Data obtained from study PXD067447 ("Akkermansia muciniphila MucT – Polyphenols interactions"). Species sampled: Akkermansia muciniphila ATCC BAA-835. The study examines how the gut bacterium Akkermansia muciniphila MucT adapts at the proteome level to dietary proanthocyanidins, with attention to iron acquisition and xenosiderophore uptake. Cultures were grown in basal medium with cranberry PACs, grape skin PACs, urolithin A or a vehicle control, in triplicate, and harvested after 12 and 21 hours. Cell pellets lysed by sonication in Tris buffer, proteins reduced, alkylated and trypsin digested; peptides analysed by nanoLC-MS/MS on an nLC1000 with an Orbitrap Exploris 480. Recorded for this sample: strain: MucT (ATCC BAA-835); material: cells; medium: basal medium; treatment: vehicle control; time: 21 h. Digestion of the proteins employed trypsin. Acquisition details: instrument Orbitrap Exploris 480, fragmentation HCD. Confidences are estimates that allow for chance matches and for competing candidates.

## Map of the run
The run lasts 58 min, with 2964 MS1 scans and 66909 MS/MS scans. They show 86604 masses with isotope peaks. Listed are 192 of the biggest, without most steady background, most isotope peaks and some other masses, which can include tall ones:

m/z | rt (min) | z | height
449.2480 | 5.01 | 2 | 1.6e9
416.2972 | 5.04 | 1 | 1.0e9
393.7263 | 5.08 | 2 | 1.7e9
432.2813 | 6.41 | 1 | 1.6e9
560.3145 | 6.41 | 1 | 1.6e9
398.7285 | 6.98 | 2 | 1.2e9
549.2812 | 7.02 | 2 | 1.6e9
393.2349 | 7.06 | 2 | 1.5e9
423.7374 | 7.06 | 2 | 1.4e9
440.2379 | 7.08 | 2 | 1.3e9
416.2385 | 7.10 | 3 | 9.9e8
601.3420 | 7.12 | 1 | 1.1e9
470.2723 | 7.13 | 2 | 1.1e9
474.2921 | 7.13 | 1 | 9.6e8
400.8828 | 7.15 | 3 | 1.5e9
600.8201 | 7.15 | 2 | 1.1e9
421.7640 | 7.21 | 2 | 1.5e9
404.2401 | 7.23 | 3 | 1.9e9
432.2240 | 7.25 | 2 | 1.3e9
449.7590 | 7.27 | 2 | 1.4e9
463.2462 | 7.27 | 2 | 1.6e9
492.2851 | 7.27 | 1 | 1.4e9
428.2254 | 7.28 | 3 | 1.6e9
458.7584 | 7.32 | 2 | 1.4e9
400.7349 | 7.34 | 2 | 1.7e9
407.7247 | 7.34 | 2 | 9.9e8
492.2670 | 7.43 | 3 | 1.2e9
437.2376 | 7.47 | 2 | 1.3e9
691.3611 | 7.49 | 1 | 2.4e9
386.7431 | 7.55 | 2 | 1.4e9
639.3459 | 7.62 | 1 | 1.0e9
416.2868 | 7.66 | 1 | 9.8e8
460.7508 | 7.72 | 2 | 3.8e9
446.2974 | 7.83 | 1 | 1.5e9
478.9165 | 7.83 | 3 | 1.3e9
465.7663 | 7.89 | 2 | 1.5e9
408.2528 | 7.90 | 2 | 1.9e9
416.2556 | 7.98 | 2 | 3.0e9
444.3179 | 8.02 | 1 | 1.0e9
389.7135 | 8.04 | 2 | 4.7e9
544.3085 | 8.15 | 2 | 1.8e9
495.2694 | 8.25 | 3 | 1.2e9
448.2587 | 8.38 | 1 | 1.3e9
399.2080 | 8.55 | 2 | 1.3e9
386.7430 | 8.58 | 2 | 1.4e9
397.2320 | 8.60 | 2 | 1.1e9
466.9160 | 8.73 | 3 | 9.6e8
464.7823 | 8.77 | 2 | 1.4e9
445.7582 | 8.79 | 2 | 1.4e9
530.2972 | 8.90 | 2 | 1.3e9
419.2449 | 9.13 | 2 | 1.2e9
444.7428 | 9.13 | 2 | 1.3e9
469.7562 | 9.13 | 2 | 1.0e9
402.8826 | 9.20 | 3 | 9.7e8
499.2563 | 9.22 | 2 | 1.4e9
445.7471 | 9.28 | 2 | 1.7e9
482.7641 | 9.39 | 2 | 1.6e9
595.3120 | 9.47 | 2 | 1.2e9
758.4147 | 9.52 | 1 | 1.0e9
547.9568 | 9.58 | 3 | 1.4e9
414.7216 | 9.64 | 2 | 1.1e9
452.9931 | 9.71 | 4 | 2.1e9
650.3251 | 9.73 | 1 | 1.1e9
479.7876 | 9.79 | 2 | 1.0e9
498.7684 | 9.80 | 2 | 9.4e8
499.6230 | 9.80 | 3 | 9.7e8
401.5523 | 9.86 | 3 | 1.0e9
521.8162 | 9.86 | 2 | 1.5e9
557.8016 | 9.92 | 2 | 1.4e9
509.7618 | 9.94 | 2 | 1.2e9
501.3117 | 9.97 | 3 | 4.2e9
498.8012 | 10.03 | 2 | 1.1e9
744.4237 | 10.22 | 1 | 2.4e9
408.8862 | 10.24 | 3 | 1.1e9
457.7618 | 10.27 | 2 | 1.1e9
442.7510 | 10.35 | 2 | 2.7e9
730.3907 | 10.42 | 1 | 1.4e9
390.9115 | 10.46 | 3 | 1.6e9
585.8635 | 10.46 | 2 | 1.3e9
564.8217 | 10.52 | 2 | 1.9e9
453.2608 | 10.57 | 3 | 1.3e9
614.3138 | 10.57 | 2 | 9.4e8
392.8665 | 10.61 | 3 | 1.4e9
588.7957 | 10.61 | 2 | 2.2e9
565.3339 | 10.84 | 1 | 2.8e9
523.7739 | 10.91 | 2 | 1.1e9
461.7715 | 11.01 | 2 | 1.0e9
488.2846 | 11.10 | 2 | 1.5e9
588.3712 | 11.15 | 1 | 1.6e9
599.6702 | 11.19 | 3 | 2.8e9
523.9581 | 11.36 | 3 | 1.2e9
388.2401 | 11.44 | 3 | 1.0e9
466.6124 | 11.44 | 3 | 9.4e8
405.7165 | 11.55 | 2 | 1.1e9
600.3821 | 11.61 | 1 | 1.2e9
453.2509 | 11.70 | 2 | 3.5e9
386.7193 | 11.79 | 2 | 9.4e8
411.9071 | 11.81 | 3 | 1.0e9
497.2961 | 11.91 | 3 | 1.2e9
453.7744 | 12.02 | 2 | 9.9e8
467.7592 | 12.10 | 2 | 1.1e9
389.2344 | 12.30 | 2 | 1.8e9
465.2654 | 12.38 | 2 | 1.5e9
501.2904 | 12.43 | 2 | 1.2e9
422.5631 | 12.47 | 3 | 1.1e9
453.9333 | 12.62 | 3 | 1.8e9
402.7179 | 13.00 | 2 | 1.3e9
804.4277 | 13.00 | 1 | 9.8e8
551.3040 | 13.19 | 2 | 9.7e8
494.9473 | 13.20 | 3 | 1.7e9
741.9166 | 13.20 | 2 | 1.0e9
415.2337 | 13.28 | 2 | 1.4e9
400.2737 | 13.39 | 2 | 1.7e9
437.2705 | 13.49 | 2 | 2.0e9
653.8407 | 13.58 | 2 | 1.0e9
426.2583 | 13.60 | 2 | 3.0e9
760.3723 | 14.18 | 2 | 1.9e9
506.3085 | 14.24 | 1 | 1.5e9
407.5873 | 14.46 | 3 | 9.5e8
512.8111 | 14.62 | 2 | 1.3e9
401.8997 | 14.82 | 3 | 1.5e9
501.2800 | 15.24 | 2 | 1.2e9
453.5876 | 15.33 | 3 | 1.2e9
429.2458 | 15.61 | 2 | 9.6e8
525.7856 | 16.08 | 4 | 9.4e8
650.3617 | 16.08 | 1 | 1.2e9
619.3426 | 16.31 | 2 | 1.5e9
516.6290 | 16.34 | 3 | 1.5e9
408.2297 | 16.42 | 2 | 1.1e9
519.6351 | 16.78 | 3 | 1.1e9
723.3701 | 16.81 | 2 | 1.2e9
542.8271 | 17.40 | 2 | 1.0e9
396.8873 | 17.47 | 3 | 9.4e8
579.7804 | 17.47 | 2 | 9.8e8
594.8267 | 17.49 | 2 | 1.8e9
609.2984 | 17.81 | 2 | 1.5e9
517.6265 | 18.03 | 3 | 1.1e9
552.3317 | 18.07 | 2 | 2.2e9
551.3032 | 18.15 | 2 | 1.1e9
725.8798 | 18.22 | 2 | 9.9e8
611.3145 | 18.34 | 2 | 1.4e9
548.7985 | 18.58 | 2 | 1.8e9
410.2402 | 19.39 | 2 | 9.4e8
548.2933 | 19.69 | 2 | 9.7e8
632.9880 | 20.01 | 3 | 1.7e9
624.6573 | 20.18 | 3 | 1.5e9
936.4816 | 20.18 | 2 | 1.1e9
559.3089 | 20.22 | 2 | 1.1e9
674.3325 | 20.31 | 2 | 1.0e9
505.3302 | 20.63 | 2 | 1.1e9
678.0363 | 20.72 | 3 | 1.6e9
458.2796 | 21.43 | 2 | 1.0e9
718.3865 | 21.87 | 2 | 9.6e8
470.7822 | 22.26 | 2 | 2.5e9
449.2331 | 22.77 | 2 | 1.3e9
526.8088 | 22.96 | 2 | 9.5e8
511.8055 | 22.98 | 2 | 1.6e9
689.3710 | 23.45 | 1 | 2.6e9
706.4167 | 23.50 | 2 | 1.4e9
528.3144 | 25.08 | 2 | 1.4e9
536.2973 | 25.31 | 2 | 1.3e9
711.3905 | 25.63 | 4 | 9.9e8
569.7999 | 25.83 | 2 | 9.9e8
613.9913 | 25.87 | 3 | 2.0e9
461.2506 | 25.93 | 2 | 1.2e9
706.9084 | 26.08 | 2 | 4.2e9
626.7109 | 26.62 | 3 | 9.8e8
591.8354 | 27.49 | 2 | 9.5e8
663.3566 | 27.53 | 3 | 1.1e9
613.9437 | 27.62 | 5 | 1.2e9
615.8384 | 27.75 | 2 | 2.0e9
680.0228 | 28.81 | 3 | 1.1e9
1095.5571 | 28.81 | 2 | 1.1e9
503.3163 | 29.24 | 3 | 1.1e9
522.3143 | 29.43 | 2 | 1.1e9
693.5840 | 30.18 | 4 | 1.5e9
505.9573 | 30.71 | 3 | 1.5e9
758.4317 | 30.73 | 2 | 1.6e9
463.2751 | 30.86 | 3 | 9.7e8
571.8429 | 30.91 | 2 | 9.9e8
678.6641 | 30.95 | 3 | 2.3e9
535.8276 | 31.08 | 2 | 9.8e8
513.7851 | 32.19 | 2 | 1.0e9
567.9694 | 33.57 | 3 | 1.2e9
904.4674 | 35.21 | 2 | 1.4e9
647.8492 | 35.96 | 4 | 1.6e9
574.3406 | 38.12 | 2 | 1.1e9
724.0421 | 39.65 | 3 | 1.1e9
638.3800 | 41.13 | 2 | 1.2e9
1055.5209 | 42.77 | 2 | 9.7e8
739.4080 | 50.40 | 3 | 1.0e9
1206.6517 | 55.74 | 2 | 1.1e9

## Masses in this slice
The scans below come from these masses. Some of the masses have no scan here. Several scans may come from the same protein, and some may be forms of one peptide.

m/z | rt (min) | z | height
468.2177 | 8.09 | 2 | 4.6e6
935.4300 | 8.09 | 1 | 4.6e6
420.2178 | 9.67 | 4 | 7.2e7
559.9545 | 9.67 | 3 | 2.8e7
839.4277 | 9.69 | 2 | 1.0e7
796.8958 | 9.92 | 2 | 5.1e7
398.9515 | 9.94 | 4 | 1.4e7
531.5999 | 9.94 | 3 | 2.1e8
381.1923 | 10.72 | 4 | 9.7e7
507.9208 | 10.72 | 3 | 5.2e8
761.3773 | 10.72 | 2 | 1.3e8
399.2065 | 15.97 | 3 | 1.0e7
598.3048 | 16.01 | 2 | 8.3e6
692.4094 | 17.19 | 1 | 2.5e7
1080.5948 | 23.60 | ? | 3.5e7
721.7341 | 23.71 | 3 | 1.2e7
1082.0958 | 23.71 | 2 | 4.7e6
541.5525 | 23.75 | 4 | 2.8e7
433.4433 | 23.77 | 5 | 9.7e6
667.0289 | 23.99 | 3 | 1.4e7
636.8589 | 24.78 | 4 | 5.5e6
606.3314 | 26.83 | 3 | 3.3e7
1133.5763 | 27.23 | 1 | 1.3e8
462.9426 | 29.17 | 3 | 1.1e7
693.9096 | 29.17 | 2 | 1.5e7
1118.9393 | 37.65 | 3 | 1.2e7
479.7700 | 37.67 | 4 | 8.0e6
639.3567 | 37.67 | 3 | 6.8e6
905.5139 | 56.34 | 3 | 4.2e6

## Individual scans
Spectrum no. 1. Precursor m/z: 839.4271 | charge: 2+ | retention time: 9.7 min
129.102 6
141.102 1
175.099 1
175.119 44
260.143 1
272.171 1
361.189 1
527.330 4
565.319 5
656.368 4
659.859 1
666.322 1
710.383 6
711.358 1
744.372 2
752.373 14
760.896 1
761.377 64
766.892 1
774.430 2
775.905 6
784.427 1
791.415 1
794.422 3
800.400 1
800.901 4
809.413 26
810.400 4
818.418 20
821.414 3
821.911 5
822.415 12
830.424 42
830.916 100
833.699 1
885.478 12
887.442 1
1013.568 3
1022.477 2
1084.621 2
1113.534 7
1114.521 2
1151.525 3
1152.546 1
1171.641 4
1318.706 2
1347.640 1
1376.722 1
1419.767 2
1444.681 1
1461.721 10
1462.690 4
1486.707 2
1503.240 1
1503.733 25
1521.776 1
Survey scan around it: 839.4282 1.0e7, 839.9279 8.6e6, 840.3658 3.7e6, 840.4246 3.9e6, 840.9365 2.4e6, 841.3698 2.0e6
Marked peaks: 830.92 (p-NH3 2+) | 761.38 (y12 2+) | 175.12 (y1) | 830.42 (p-H2O 2+) | 1503.73 (b12) | 752.37 (b12 2+) | 1113.53 (b9) | 565.32 (y4) | 527.33 (b4) | 656.37 (b5) | 1151.53 (y9) | 1022.48 (y8) | 1486.71 (b12-NH3) | 887.44 (b7) | 1347.64 (b11) | 791.42 (y6) | 784.43 (b6)
First choice: RLKEEQCPEAYRR (very high, 99%)
From: Aminoglycoside phosphotransferase domain-containing protein (Amuc_0030, B2UL88)
Probably co-isolated: MKTFSAKPQEVERK, 2+, precursor 839.95. Ions: 260.14 (b2) | 361.19 (b3) | 794.42 (b7) | 885.48 (y7) | 1013.57 (y8) | 1171.64 (y10) | 1318.71 (y11)

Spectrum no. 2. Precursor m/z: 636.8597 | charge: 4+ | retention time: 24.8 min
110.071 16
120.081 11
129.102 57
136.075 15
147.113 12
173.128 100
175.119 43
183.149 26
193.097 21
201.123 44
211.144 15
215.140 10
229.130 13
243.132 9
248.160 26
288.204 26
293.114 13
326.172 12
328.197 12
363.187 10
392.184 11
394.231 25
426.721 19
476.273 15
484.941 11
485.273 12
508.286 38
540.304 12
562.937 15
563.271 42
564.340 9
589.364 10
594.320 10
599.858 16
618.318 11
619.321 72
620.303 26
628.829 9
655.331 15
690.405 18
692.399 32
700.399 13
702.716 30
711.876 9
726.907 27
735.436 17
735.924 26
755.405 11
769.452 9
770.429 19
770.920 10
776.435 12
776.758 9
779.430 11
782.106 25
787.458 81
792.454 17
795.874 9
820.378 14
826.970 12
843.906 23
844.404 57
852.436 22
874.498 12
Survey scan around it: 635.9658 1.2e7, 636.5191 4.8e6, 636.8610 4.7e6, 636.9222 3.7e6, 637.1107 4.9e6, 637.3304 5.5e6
Marked peaks: 173.13 (a2) | 787.46 (y7) | 129.10 (y1-H2O) | 201.12 (b2) | 248.16 (y2) | 782.11 (y22 3+) | 394.23 (y7 2+) | 770.43 (y7-NH3) | 690.41 (y6) | 792.45 (b15 2+) | 735.44 (b14 2+) | 110.07 (imm H) | 476.27 (y4) | 147.11 (y1) | 826.97 (b16-H2O 2+) | 326.17 (int PLD) | 540.30 (int PTILD) | 874.50 (y8) | 363.19 (y3) | 769.45 (y7-H2O)
First choice: SIPLDKHGRIPLAANSSPTILDTK (very high, 99%)
From: CHASE2 domain-containing protein (Amuc_1698, B2UM72)

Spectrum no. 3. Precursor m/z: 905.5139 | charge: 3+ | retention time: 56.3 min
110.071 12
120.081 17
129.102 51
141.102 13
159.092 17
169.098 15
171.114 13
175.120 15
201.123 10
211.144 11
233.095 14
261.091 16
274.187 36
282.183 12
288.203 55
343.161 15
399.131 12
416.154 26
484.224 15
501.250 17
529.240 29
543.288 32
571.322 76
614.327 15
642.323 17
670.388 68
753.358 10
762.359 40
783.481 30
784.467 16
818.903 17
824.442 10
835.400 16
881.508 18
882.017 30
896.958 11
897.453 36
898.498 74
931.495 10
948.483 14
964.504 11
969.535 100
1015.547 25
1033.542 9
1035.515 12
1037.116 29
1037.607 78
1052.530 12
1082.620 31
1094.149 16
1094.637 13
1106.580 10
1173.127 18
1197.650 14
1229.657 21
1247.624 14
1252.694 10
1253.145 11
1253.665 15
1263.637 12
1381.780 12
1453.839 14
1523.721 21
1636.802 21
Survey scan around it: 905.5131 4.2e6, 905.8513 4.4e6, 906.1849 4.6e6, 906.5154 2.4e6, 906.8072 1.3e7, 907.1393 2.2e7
Marked peaks: 274.19 (y2) | 543.29 (y5) | 882.02 (y17 2+ iso1) | 529.24 (b5) | 1037.12 (y20 2+) | 416.15 (b4) | 881.51 (y17 2+) | 642.32 (b6) | 159.09 (imm W) | 784.47 (y7) | 614.33 (a6) | 175.12 (y1) | 1197.65 (y11) | 1381.78 (y13)
First choice: WGGDIIPTLPLVAALNALDLKPGDVR (high, 90%)
From: CHASE2 domain-containing protein (Amuc_1698, B2UM72)

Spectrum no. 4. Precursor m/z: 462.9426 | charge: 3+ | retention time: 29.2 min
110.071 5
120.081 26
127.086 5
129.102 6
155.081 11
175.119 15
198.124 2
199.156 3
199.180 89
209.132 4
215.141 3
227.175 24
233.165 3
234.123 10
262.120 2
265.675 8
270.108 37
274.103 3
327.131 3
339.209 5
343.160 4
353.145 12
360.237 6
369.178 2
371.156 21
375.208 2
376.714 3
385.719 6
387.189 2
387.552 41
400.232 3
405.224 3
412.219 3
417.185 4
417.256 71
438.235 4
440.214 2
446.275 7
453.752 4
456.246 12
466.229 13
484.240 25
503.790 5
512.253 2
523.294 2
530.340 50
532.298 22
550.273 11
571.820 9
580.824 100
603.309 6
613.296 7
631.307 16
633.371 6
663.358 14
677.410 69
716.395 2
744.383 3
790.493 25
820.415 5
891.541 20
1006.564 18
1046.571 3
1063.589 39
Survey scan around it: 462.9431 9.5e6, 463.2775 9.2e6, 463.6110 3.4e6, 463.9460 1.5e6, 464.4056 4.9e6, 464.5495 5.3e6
Marked peaks: 580.82 (y11 2+) | 199.18 (a2) | 417.26 (y4) | 677.41 (y6) | 530.34 (y5) | 387.55 (y11 3+) | 1063.59 (y10) | 270.11 (int PGD) | 120.08 (imm F) | 484.24 (int PGDTL) | 790.49 (y7) | 227.18 (b2) | 532.30 (y10 2+) | 371.16 (int PGDT) | 891.54 (y8) | 1006.56 (y9) | 631.31 (int PGDTLF) | 175.12 (y1) | 155.08 (int PG) | 571.82 (y11-H2O 2+) | 265.68 (y5 2+) | 446.28 (y8 2+) | 360.24 (y3) | 339.21 (y6 2+) | 127.09 (int PG-CO) | 503.79 (y9 2+) | 209.13 (y4 2+) | 400.23 (y4-NH3) | 1046.57 (y10-NH3) | 215.14 (int TL) | 274.10 (int GDT) | 523.29 (y10-H2O 2+) | 387.19 (int GDTL)
First choice: IIPGDTLFLGGKR (very high, 99%)
From: CHASE2 domain-containing protein (Amuc_1698, B2UM72)

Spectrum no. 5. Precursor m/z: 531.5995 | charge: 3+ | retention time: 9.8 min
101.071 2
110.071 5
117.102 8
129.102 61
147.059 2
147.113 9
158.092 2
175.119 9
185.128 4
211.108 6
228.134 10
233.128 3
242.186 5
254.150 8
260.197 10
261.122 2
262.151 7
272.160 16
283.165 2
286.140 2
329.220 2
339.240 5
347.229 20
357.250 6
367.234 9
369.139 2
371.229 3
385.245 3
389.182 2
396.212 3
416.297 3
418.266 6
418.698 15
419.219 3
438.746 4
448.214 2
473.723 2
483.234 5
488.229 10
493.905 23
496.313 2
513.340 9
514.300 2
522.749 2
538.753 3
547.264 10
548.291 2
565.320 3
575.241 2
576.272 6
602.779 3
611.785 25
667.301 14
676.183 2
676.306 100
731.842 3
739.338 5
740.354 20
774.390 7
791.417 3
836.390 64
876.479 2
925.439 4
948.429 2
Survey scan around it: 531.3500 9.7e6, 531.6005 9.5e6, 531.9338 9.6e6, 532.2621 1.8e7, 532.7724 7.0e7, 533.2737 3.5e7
Against scan 1, the neutral mass is about 85.06 Da lighter. The peaks in common include that scan's y1, y4 and y6.
Marked peaks: 676.31 (y10 2+) | 611.79 (y9 2+) | 493.91 (y11 3+) | 740.35 (y11 2+) | 667.30 (y10-H2O 2+) | 547.26 (y8 2+) | 175.12 (y1) | 774.39 (y6-NH3) | 242.19 (b2) | 483.23 (y7 2+) | 602.78 (y9-H2O 2+) | 396.21 (y6 2+) | 538.75 (y8-NH3 2+) | 791.42 (y6) | 731.84 (y11-NH3 2+) | 371.23 (b3) | 565.32 (y4) | 283.17 (y4 2+) | 948.43 (y7-NH3) | 548.29 (y4-NH3) | 158.09 (y1-NH3) | 101.07 (imm Q)
First choice: LKEEQC[Propionamide]PEAYRR (high, 90%)
From: Aminoglycoside phosphotransferase domain-containing protein (Amuc_0030, B2UL88)

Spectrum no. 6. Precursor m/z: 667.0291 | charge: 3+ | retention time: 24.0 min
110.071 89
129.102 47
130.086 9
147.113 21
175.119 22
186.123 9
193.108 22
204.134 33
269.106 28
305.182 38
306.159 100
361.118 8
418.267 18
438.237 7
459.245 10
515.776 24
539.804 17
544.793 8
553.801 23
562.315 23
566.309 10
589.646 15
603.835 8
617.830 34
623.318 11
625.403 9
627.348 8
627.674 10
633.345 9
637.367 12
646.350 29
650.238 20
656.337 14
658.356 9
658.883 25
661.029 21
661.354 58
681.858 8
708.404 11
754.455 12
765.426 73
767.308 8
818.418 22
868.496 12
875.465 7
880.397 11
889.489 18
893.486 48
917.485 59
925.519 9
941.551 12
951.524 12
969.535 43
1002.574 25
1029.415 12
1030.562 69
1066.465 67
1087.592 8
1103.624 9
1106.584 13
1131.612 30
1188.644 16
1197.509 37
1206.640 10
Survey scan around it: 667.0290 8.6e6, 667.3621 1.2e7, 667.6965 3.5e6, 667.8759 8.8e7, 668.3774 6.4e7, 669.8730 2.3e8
Marked peaks: 110.07 (imm H) | 765.43 (y7) | 661.35 (p-NH3 3+) | 893.49 (y8) | 969.54 (b9) | 617.83 (b11 2+) | 646.35 (b12 2+) | 515.78 (y9 2+) | 553.80 (b10 2+) | 661.03 (p-H2O 3+) | 1106.58 (b10) | 951.52 (b9-H2O) | 637.37 (y5) | 754.46 (b6) | 868.50 (b8) | 623.32 (y12 2+) | 708.40 (y6) | 186.12 (y3-H2O 2+) | 625.40 (b5) | 681.86 (b13 2+) | 544.79 (b10-H2O 2+) | 875.47 (y8-H2O) | 438.24 (y8-H2O 2+)
First choice: RLIIEEGGTHQGAFTRLT (high, 90%)
From: Polymer-forming cytoskeletal protein (Amuc_1453, B2UL02)
Probably co-isolated: IRNEFTGVLTGK, 2+, precursor 667.88. Ions: 147.11 (y1) | 204.13 (y2) | 305.18 (y3) | 418.27 (y4) | 818.42 (b7) | 917.49 (b8) | 1030.56 (b9) | 1131.61 (b10) | 1188.64 (b11)

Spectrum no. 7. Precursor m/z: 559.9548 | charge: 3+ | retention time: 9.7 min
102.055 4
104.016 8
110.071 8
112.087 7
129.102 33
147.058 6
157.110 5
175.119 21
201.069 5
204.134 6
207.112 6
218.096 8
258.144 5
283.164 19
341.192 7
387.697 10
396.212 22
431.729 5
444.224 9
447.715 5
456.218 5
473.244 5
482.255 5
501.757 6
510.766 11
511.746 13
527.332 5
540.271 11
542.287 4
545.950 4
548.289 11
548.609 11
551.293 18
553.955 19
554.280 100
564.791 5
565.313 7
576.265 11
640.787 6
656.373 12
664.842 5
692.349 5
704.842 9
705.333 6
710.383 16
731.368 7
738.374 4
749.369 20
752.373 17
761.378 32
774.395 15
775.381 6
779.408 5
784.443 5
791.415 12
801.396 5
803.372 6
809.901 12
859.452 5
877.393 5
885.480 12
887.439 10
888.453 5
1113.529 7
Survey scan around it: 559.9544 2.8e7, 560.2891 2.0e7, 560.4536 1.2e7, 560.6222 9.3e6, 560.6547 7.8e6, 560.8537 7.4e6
The same neutral mass as scan 1, in a different charge state and at about the same time. Shared peaks include scan 1's b4, b5, b7, b9, b12 2+, y1, y6 and y12 2+.
Marked peaks: 554.28 (p-NH3 3+) | 761.38 (y12 2+) | 396.21 (y6 2+) | 175.12 (y1) | 283.16 (y4 2+) | 553.96 (p-H2O 3+) | 752.37 (b12 2+) | 774.40 (y6-NH3) | 511.75 (y8 2+) | 791.42 (y6) | 656.37 (b5) | 576.27 (y9 2+) | 548.29 (y4-NH3) | 387.70 (y6-NH3 2+) | 887.44 (b7) | 444.22 (b7 2+) | 704.84 (y11 2+) | 1113.53 (b9) | 112.09 (imm R-NH3) | 640.79 (y10 2+) | 527.33 (b4) | 258.14 (int KE) | 447.72 (y7 2+) | 877.39 (y7-NH3) | 201.07 (int CP) | 157.11 (y1-H2O) | 102.06 (imm E)
First choice: RLKEEQCPEAYRR (very high, 99%)
From: Aminoglycoside phosphotransferase domain-containing protein (Amuc_0030, B2UL88)

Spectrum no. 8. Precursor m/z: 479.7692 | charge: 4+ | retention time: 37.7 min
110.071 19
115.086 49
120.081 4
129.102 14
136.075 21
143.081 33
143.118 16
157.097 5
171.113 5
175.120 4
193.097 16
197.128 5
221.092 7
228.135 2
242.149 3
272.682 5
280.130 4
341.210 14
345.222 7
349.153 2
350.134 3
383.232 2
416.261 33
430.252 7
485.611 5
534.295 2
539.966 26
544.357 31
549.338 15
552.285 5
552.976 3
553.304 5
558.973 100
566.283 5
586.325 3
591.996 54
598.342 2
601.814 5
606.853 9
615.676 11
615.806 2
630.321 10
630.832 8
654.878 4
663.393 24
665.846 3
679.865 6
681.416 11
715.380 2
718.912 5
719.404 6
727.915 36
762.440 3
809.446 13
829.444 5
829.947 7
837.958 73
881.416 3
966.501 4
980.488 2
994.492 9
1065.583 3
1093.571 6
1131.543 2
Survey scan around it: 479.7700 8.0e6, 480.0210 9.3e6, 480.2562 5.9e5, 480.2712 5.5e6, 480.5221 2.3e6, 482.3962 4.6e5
Marked peaks: 558.97 (y14 3+) | 837.96 (y14 2+) | 592.00 (y15 3+) | 115.09 (a2) | 727.92 (y12 2+) | 416.26 (y4) | 143.08 (b2) | 544.36 (y5) | 539.97 (y13 3+) | 663.39 (y11 2+) | 136.08 (imm Y) | 110.07 (imm H) | 193.10 (int GY-CO) | 143.12 (int AV-CO) | 549.34 (y9 2+) | 341.21 (y6 2+) | 129.10 (int VG-CO) | 809.45 (y13 2+) | 681.42 (y6) | 615.68 (y16 3+) | 606.85 (y10 2+) | 345.22 (y3) | 221.09 (int GY) | 829.95 (y14-NH3 2+ iso1) | 719.40 (y12-NH3 2+) | 718.91 (y12-H2O 2+) | 829.44 (y14-NH3 2+) | 157.10 (int VG) | 272.68 (y5 2+) | 485.61 (y12 3+) | 171.11 (int AV) | 175.12 (y1) | 654.88 (y11-NH3 2+) | 120.08 (imm F) | 350.13 (int GYE) | 242.15 (b3) | 598.34 (y10-NH3 2+) | 228.14 (int AVG)
First choice: AAVGYELDRFLHKALGR (very high, 99%)
From: CHASE2 domain-containing protein (Amuc_1698, B2UM72)

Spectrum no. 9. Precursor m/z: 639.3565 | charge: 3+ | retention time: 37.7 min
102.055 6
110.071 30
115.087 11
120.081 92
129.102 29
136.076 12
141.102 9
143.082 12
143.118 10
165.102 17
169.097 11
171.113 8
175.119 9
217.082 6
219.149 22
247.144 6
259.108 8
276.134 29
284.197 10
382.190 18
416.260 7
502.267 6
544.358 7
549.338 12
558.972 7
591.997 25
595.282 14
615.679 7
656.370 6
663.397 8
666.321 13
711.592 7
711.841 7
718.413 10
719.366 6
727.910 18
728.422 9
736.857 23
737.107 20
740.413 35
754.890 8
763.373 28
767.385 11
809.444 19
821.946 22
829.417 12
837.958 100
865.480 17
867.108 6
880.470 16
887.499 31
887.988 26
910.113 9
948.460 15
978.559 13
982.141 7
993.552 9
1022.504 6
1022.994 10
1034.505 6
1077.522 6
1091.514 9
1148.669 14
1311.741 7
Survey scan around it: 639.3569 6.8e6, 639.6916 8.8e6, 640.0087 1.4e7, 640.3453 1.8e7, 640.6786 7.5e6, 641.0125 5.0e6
Same neutral mass as scan 8, at another charge and at about the same time. The peaks in common include scan 8's y9 2+, y11 2+, y12 2+, y13 2+, y14 2+, y14 3+, y15 3+ and y16 3+.
Marked peaks: 837.96 (y14 2+) | 120.08 (imm F) | 887.50 (y15 2+) | 110.07 (imm H) | 592.00 (y15 3+) | 809.44 (y13 2+) | 727.91 (y12 2+) | 136.08 (imm Y) | 143.08 (b2) | 549.34 (y9 2+) | 115.09 (a2) | 175.12 (y1) | 663.40 (y11 2+) | 615.68 (y16 3+) | 544.36 (y5) | 416.26 (y4) | 558.97 (y14 3+) | 102.06 (imm E)
First choice: AAVGYELDRFLHKALGR (very high, 99%)
From: CHASE2 domain-containing protein (Amuc_1698, B2UM72)
Probably co-isolated: FQYPAYGLLFADKASVK, 3+, precursor 640.01. Ions: 276.13 (b2) | 718.41 (y7) | 865.48 (y8) | 978.56 (y9) | 1148.67 (y11)

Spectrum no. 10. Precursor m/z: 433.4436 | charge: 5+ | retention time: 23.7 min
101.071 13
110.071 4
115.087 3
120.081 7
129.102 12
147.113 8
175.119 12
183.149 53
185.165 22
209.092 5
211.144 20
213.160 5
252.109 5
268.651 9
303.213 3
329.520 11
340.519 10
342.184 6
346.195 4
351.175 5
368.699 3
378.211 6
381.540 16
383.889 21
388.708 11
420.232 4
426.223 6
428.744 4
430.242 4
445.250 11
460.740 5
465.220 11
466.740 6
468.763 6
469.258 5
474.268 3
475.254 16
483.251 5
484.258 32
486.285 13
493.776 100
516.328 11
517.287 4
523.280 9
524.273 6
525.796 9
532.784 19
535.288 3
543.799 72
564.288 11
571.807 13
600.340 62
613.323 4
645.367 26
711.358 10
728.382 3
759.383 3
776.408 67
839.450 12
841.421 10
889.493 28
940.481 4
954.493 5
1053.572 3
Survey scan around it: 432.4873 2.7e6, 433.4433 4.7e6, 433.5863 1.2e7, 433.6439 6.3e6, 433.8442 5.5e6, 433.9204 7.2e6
Marked peaks: 493.78 (y8 2+) | 776.41 (y6) | 183.15 (int PI-CO) | 484.26 (b8 2+) | 889.49 (y7) | 645.37 (y5) | 211.14 (int PI) | 532.78 (b9 2+) | 475.25 (b8-H2O 2+) | 101.07 (imm Q) | 839.45 (b7) | 175.12 (y1) | 445.25 (y7 2+) | 329.52 (y8 3+) | 564.29 (b5) | 516.33 (y4) | 388.71 (y6 2+) | 465.22 (b4) | 711.36 (b6) | 120.08 (imm F) | 524.27 (b9-NH3 2+) | 342.18 (int PLM) | 351.18 (b3) | 252.11 (int NH) | 420.23 (b7 2+) | 110.07 (imm H) | 303.21 (y2) | 759.38 (y6-NH3)
First choice: VNHNVFKQPIPLMENVKR (very high, 99%)
From: Aminoglycoside phosphotransferase domain-containing protein (Amuc_0030, B2UL88)

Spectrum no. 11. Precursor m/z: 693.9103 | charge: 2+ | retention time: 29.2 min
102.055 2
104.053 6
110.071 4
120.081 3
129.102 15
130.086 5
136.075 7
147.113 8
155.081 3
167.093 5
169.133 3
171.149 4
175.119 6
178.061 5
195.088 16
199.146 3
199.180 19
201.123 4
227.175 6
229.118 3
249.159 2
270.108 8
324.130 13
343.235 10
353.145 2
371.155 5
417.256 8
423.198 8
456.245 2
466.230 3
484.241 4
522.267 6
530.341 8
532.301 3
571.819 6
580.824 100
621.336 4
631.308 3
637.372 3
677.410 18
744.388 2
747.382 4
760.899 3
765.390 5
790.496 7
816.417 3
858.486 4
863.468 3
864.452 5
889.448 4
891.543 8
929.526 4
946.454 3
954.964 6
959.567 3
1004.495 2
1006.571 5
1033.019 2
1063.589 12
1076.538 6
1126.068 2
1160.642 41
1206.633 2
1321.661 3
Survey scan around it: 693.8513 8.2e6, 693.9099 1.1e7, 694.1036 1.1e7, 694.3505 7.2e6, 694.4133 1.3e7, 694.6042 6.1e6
The same neutral mass as scan 4, at another charge and at about the same time. Recurring here: that scan's y5, y6, y7, y8, y9, y10, y10 2+ and y11 2+.
Marked peaks: 580.82 (y11 2+) | 1160.64 (y11) | 199.18 (a2) | 677.41 (y6) | 1063.59 (y10) | 530.34 (y5) | 417.26 (y4) | 891.54 (y8) | 270.11 (int PGD) | 790.50 (y7) | 571.82 (y11-H2O 2+) | 175.12 (y1) | 227.18 (b2) | 1006.57 (y9) | 371.16 (int PGDT) | 484.24 (int PGDTL) | 120.08 (imm F) | 532.30 (y10 2+) | 637.37 (y12 2+) | 155.08 (int PG) | 631.31 (int PGDTLF)
First choice: IIPGDTLFLGGKR (very high, 99%)
From: CHASE2 domain-containing protein (Amuc_1698, B2UM72)
Probably co-isolated: GHEVVVSGVMEQAKDNYAMLRDPVK, 4+, precursor 693.85. Ions: 147.11 (y1) | 195.09 (b2) | 324.13 (b3) | 343.24 (y3) | 423.20 (b4) | 522.27 (b5) | 621.34 (b6) | 765.39 (b8) | 858.49 (y7) | 864.45 (b9) | 929.53 (y8) | 1206.63 (y10) | 1321.66 (y11)

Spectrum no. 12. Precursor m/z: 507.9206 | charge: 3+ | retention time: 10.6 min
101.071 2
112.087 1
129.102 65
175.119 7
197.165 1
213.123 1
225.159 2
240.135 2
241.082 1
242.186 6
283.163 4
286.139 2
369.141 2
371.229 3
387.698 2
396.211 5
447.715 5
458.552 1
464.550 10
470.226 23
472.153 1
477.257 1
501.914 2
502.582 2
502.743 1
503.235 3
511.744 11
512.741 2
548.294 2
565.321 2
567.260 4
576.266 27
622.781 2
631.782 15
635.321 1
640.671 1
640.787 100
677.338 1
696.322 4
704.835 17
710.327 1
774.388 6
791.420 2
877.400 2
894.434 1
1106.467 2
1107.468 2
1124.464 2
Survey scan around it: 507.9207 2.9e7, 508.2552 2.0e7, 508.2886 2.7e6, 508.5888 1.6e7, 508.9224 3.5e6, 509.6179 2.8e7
Against scan 5, the neutral mass is about 71.04 Da lighter. Recurring here: scan 5's b2, b3, y1, y4, y4 2+, y6 and y6 2+. Shifted by that mass, divided by the ion's charge: scan 5's y7 2+ to 447.72, y8 2+ to 511.74, y9 2+ to 576.27, y10 2+ to 640.79, y11 2+ to 704.84.
Marked peaks: 640.79 (y10 2+) | 576.27 (y9 2+) | 470.23 (y11 3+) | 704.84 (y11 2+) | 631.78 (y10-H2O 2+) | 511.74 (y8 2+) | 175.12 (y1) | 774.39 (y6-NH3) | 242.19 (b2) | 396.21 (y6 2+) | 447.72 (y7 2+) | 567.26 (y9-H2O 2+) | 283.16 (y4 2+) | 696.32 (y11-NH3 2+) | 503.24 (y8-NH3 2+) | 371.23 (b3) | 791.42 (y6) | 877.40 (y7-NH3) | 565.32 (y4) | 387.70 (y6-NH3 2+) | 101.07 (imm Q) | 501.91 (p-H2O 3+) | 225.16 (b2-NH3) | 548.29 (y4-NH3) | 477.26 (y3-NH3) | 112.09 (imm R-NH3) | 502.74 (y8-H2O 2+) | 677.34 (y5-NH3)
First choice: LKEEQCPEAYRR (very high, 99%)
From: Aminoglycoside phosphotransferase domain-containing protein (Amuc_0030, B2UL88)

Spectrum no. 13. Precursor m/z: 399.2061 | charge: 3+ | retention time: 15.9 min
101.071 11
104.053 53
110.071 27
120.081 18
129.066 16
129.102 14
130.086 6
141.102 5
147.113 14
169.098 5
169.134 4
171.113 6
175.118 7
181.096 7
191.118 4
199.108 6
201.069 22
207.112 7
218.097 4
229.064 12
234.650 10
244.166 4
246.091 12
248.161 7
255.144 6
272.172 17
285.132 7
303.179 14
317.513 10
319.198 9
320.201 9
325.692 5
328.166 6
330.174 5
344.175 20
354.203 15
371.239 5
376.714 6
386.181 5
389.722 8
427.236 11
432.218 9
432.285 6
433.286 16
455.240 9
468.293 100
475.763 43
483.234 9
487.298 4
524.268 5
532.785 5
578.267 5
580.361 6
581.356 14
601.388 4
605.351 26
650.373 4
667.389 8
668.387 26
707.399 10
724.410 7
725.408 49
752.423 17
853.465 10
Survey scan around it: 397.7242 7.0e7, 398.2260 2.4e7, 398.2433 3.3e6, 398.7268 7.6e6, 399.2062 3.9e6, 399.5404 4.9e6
Marked peaks: 468.29 (y4) | 104.05 (imm M) | 475.76 (y8 2+) | 110.07 (imm H) | 605.35 (y5) | 120.08 (imm F) | 272.17 (y2) | 752.42 (y6) | 303.18 (y5 2+) | 246.09 (b2) | 229.06 (b2-NH3) | 427.24 (y7 2+) | 853.47 (y7) | 234.65 (y4 2+) | 317.51 (y8 3+) | 483.23 (int PTFH) | 285.13 (int FH) | 175.12 (y1) | 181.10 (int PT-H2O) | 255.14 (y2-NH3) | 376.71 (y6 2+) | 171.11 (int PT-CO) | 199.11 (int PT) | 386.18 (int TFH) | 524.27 (y9-NH3 2+) | 532.79 (y9 2+) | 371.24 (y3) | 218.10 (a2)
First choice: MNPTFHPVPR (very high, 99%)
From: Polymer-forming cytoskeletal protein (Amuc_1453, B2UL02)

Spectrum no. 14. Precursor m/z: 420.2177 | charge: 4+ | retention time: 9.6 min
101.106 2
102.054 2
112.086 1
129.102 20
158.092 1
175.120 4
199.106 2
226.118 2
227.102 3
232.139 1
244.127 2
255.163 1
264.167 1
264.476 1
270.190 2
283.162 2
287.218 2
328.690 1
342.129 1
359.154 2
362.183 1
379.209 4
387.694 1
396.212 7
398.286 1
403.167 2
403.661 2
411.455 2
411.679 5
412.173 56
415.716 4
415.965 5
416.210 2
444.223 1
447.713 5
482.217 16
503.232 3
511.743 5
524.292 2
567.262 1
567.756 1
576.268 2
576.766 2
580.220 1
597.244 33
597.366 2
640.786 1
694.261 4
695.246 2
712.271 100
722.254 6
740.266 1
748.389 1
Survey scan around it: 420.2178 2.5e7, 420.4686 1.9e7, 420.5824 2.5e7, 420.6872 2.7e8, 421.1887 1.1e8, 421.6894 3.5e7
The same neutral mass as scan 7, at another charge and at about the same time. Recurring here: that scan's b7 2+, y1, y4 2+, y6 2+, y7 2+, y8 2+, y9 2+ and y10 2+.
Marked peaks: 396.21 (y6 2+) | 511.74 (y8 2+) | 415.97 (p-NH3 4+) | 447.71 (y7 2+) | 415.72 (p-H2O 4+) | 175.12 (y1) | 503.23 (y8-NH3 2+) | 576.77 (y9 2+ iso1) | 576.27 (y9 2+) | 102.05 (imm E) | 101.11 (imm K) | 283.16 (y4 2+) | 270.19 (b2) | 640.79 (y10 2+) | 264.17 (b4 2+) | 255.16 (b4-H2O 2+) | 567.26 (y9-H2O 2+) | 328.69 (b5 2+) | 264.48 (y6 3+) | 112.09 (imm R-NH3) | 444.22 (b7 2+) | 398.29 (b3) | 158.09 (y1-NH3) | 387.69 (y6-NH3 2+) | 567.76 (y9-NH3 2+)
First choice: RLKEEQCPEAYRR (very high, 99%)
From: Aminoglycoside phosphotransferase domain-containing protein (Amuc_0030, B2UL88)
Probably co-isolated: KDDCFGR, 2+, precursor 420.69. Ions: 232.14 (y2) | 244.13 (b2) | 359.15 (b3) | 379.21 (y3) | 482.22 (y4) | 597.24 (y5) | 712.27 (y6)

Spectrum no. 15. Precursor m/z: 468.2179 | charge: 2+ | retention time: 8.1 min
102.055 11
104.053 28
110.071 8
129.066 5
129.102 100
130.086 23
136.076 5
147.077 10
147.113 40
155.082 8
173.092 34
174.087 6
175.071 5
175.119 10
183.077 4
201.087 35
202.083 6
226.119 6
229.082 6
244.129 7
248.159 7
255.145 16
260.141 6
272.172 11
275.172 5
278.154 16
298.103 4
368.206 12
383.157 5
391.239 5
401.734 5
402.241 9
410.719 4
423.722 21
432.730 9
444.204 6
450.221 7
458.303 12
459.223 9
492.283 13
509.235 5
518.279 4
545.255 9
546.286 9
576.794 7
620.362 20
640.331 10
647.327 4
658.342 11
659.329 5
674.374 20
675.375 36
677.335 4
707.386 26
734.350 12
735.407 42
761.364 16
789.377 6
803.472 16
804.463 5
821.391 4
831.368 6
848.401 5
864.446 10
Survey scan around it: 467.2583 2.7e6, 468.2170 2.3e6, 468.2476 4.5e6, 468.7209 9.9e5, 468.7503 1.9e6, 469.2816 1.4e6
Marked peaks: 129.10 (y1-H2O) | 147.11 (y1) | 104.05 (imm M) | 130.09 (y1-NH3) | 734.35 (y8) | 102.06 (imm E) | 546.29 (y6) | 202.08 (b2) | 174.09 (a2) | 659.33 (y7-H2O) | 275.17 (y3) | 821.39 (y9) | 677.34 (y7)
First choice: NSGMEAAAGK (high, 95%)
From: Glycosyl transferase family 2 (Amuc_0945, B2UQP2)
Probably co-isolated: SSNEELEK, 2+, precursor 468.22. Ions: 175.07 (b2) | 518.28 (y4) | 647.33 (y5) | 761.36 (y6) | 848.40 (y7)

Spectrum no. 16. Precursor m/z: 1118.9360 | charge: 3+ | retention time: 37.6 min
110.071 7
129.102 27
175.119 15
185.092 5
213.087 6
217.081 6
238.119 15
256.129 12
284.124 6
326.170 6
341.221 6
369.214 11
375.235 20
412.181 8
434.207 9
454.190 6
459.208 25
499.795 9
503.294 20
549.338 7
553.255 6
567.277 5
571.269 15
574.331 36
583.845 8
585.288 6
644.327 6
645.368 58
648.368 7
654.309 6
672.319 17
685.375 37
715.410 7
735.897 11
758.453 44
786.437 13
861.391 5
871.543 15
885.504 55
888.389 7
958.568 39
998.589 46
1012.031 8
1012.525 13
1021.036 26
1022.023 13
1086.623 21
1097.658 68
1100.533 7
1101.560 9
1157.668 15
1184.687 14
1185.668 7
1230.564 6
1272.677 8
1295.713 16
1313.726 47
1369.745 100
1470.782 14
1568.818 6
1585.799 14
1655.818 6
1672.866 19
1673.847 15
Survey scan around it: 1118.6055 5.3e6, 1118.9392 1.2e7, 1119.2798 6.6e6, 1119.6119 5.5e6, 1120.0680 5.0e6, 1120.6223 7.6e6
Marked peaks: 1369.75 (y13) | 1097.66 (b11) | 645.37 (y6) | 885.50 (b9) | 1313.73 (b13) | 998.59 (b10) | 758.45 (y7) | 958.57 (y9) | 685.38 (y13 2+) | 574.33 (y5) | 1021.04 (y20 2+) | 1086.62 (y10) | 503.29 (y4) | 375.24 (y3) | 1672.87 (y16) | 1295.71 (b13-H2O) | 871.54 (y8) | 1157.67 (y11) | 238.12 (int PSA-H2O) | 175.12 (y1) | 571.27 (int PSALSD) | 1585.80 (y15) | 1184.69 (b12) | 1470.78 (y14) | 786.44 (b8) | 1012.53 (y20-NH3 2+) | 256.13 (int PSA) | 735.90 (y14 2+) | 369.21 (int PSAL) | 499.80 (b10 2+) | 412.18 (int PDAQ) | 1012.03 (y20-H2O 2+) | 583.85 (b12-H2O 2+) | 1272.68 (y12) | 648.37 (b13-H2O 2+) | 549.34 (b11 2+) | 284.12 (int PDA) | 213.09 (int PD) | 1655.82 (y16-NH3) | 217.08 (int SE) | 185.09 (int PS)
First choice: KLLSSADAVLVSEPSALSDTPDAQSLLAAQTVR with an M+1 precursor (very high, 99%)
From: CHASE2 domain-containing protein (Amuc_1698, B2UM72)

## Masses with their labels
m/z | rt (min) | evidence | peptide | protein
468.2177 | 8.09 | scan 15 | NSGMEAAAGK | Glycosyl transferase family 2 (B2UQP2)
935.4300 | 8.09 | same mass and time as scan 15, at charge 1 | NSGMEAAAGK | Glycosyl transferase family 2 (B2UQP2)
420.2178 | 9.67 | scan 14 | RLKEEQCPEAYRR | Aminoglycoside phosphotransferase domain-containing protein (B2UL88)
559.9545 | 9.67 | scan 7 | RLKEEQCPEAYRR | Aminoglycoside phosphotransferase domain-containing protein (B2UL88)
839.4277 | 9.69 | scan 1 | RLKEEQCPEAYRR | Aminoglycoside phosphotransferase domain-containing protein (B2UL88)
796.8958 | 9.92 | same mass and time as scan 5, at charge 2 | LKEEQC[Propionamide]PEAYRR | Aminoglycoside phosphotransferase domain-containing protein (B2UL88)
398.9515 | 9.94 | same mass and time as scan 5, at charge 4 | LKEEQC[Propionamide]PEAYRR | Aminoglycoside phosphotransferase domain-containing protein (B2UL88)
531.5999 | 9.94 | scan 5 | LKEEQC[Propionamide]PEAYRR | Aminoglycoside phosphotransferase domain-containing protein (B2UL88)
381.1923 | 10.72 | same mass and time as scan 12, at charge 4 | LKEEQCPEAYRR | Aminoglycoside phosphotransferase domain-containing protein (B2UL88)
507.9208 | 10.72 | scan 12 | LKEEQCPEAYRR | Aminoglycoside phosphotransferase domain-containing protein (B2UL88)
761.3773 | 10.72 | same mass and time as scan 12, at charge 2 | LKEEQCPEAYRR | Aminoglycoside phosphotransferase domain-containing protein (B2UL88)
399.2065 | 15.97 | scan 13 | MNPTFHPVPR | Polymer-forming cytoskeletal protein (B2UL02)
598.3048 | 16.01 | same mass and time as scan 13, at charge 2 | MNPTFHPVPR | Polymer-forming cytoskeletal protein (B2UL02)
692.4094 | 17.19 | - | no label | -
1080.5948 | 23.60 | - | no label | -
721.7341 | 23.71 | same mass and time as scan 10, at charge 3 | VNHNVFKQPIPLMENVKR | Aminoglycoside phosphotransferase domain-containing protein (B2UL88)
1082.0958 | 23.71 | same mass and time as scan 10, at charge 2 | VNHNVFKQPIPLMENVKR | Aminoglycoside phosphotransferase domain-containing protein (B2UL88)
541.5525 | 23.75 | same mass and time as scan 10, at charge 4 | VNHNVFKQPIPLMENVKR | Aminoglycoside phosphotransferase domain-containing protein (B2UL88)
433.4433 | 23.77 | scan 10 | VNHNVFKQPIPLMENVKR | Aminoglycoside phosphotransferase domain-containing protein (B2UL88)
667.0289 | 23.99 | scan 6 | RLIIEEGGTHQGAFTRLT | Polymer-forming cytoskeletal protein (B2UL02)
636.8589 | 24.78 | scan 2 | SIPLDKHGRIPLAANSSPTILDTK | CHASE2 domain-containing protein (B2UM72)
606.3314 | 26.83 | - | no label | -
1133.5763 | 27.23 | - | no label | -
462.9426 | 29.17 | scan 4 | IIPGDTLFLGGKR | CHASE2 domain-containing protein (B2UM72)
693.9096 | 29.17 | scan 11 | IIPGDTLFLGGKR | CHASE2 domain-containing protein (B2UM72)
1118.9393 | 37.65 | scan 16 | KLLSSADAVLVSEPSALSDTPDAQSLLAAQTVR with an M+1 precursor | CHASE2 domain-containing protein (B2UM72)
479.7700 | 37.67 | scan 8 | AAVGYELDRFLHKALGR | CHASE2 domain-containing protein (B2UM72)
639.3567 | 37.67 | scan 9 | AAVGYELDRFLHKALGR | CHASE2 domain-containing protein (B2UM72)
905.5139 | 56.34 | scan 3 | WGGDIIPTLPLVAALNALDLKPGDVR | CHASE2 domain-containing protein (B2UM72)

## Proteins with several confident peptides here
- Scans 1, 5, 7, 10, 12 and 14: 3 peptides of Aminoglycoside phosphotransferase domain-containing protein (Amuc_0030, B2UL88). These scans cover residues 50-67 and 75-87 of its 364 residues.
- Scans 2, 3, 4, 8, 9, 11 and 16: 5 peptides of CHASE2 domain-containing protein (Amuc_1698, B2UM72). These scans cover residues 135-151, 229-291 and 311-343 of its 489 residues.
- Scans 6 and 13: 2 peptides of Polymer-forming cytoskeletal protein (Amuc_1453, B2UL02). These scans cover residues 1-10 and 195-212 of its 212 residues.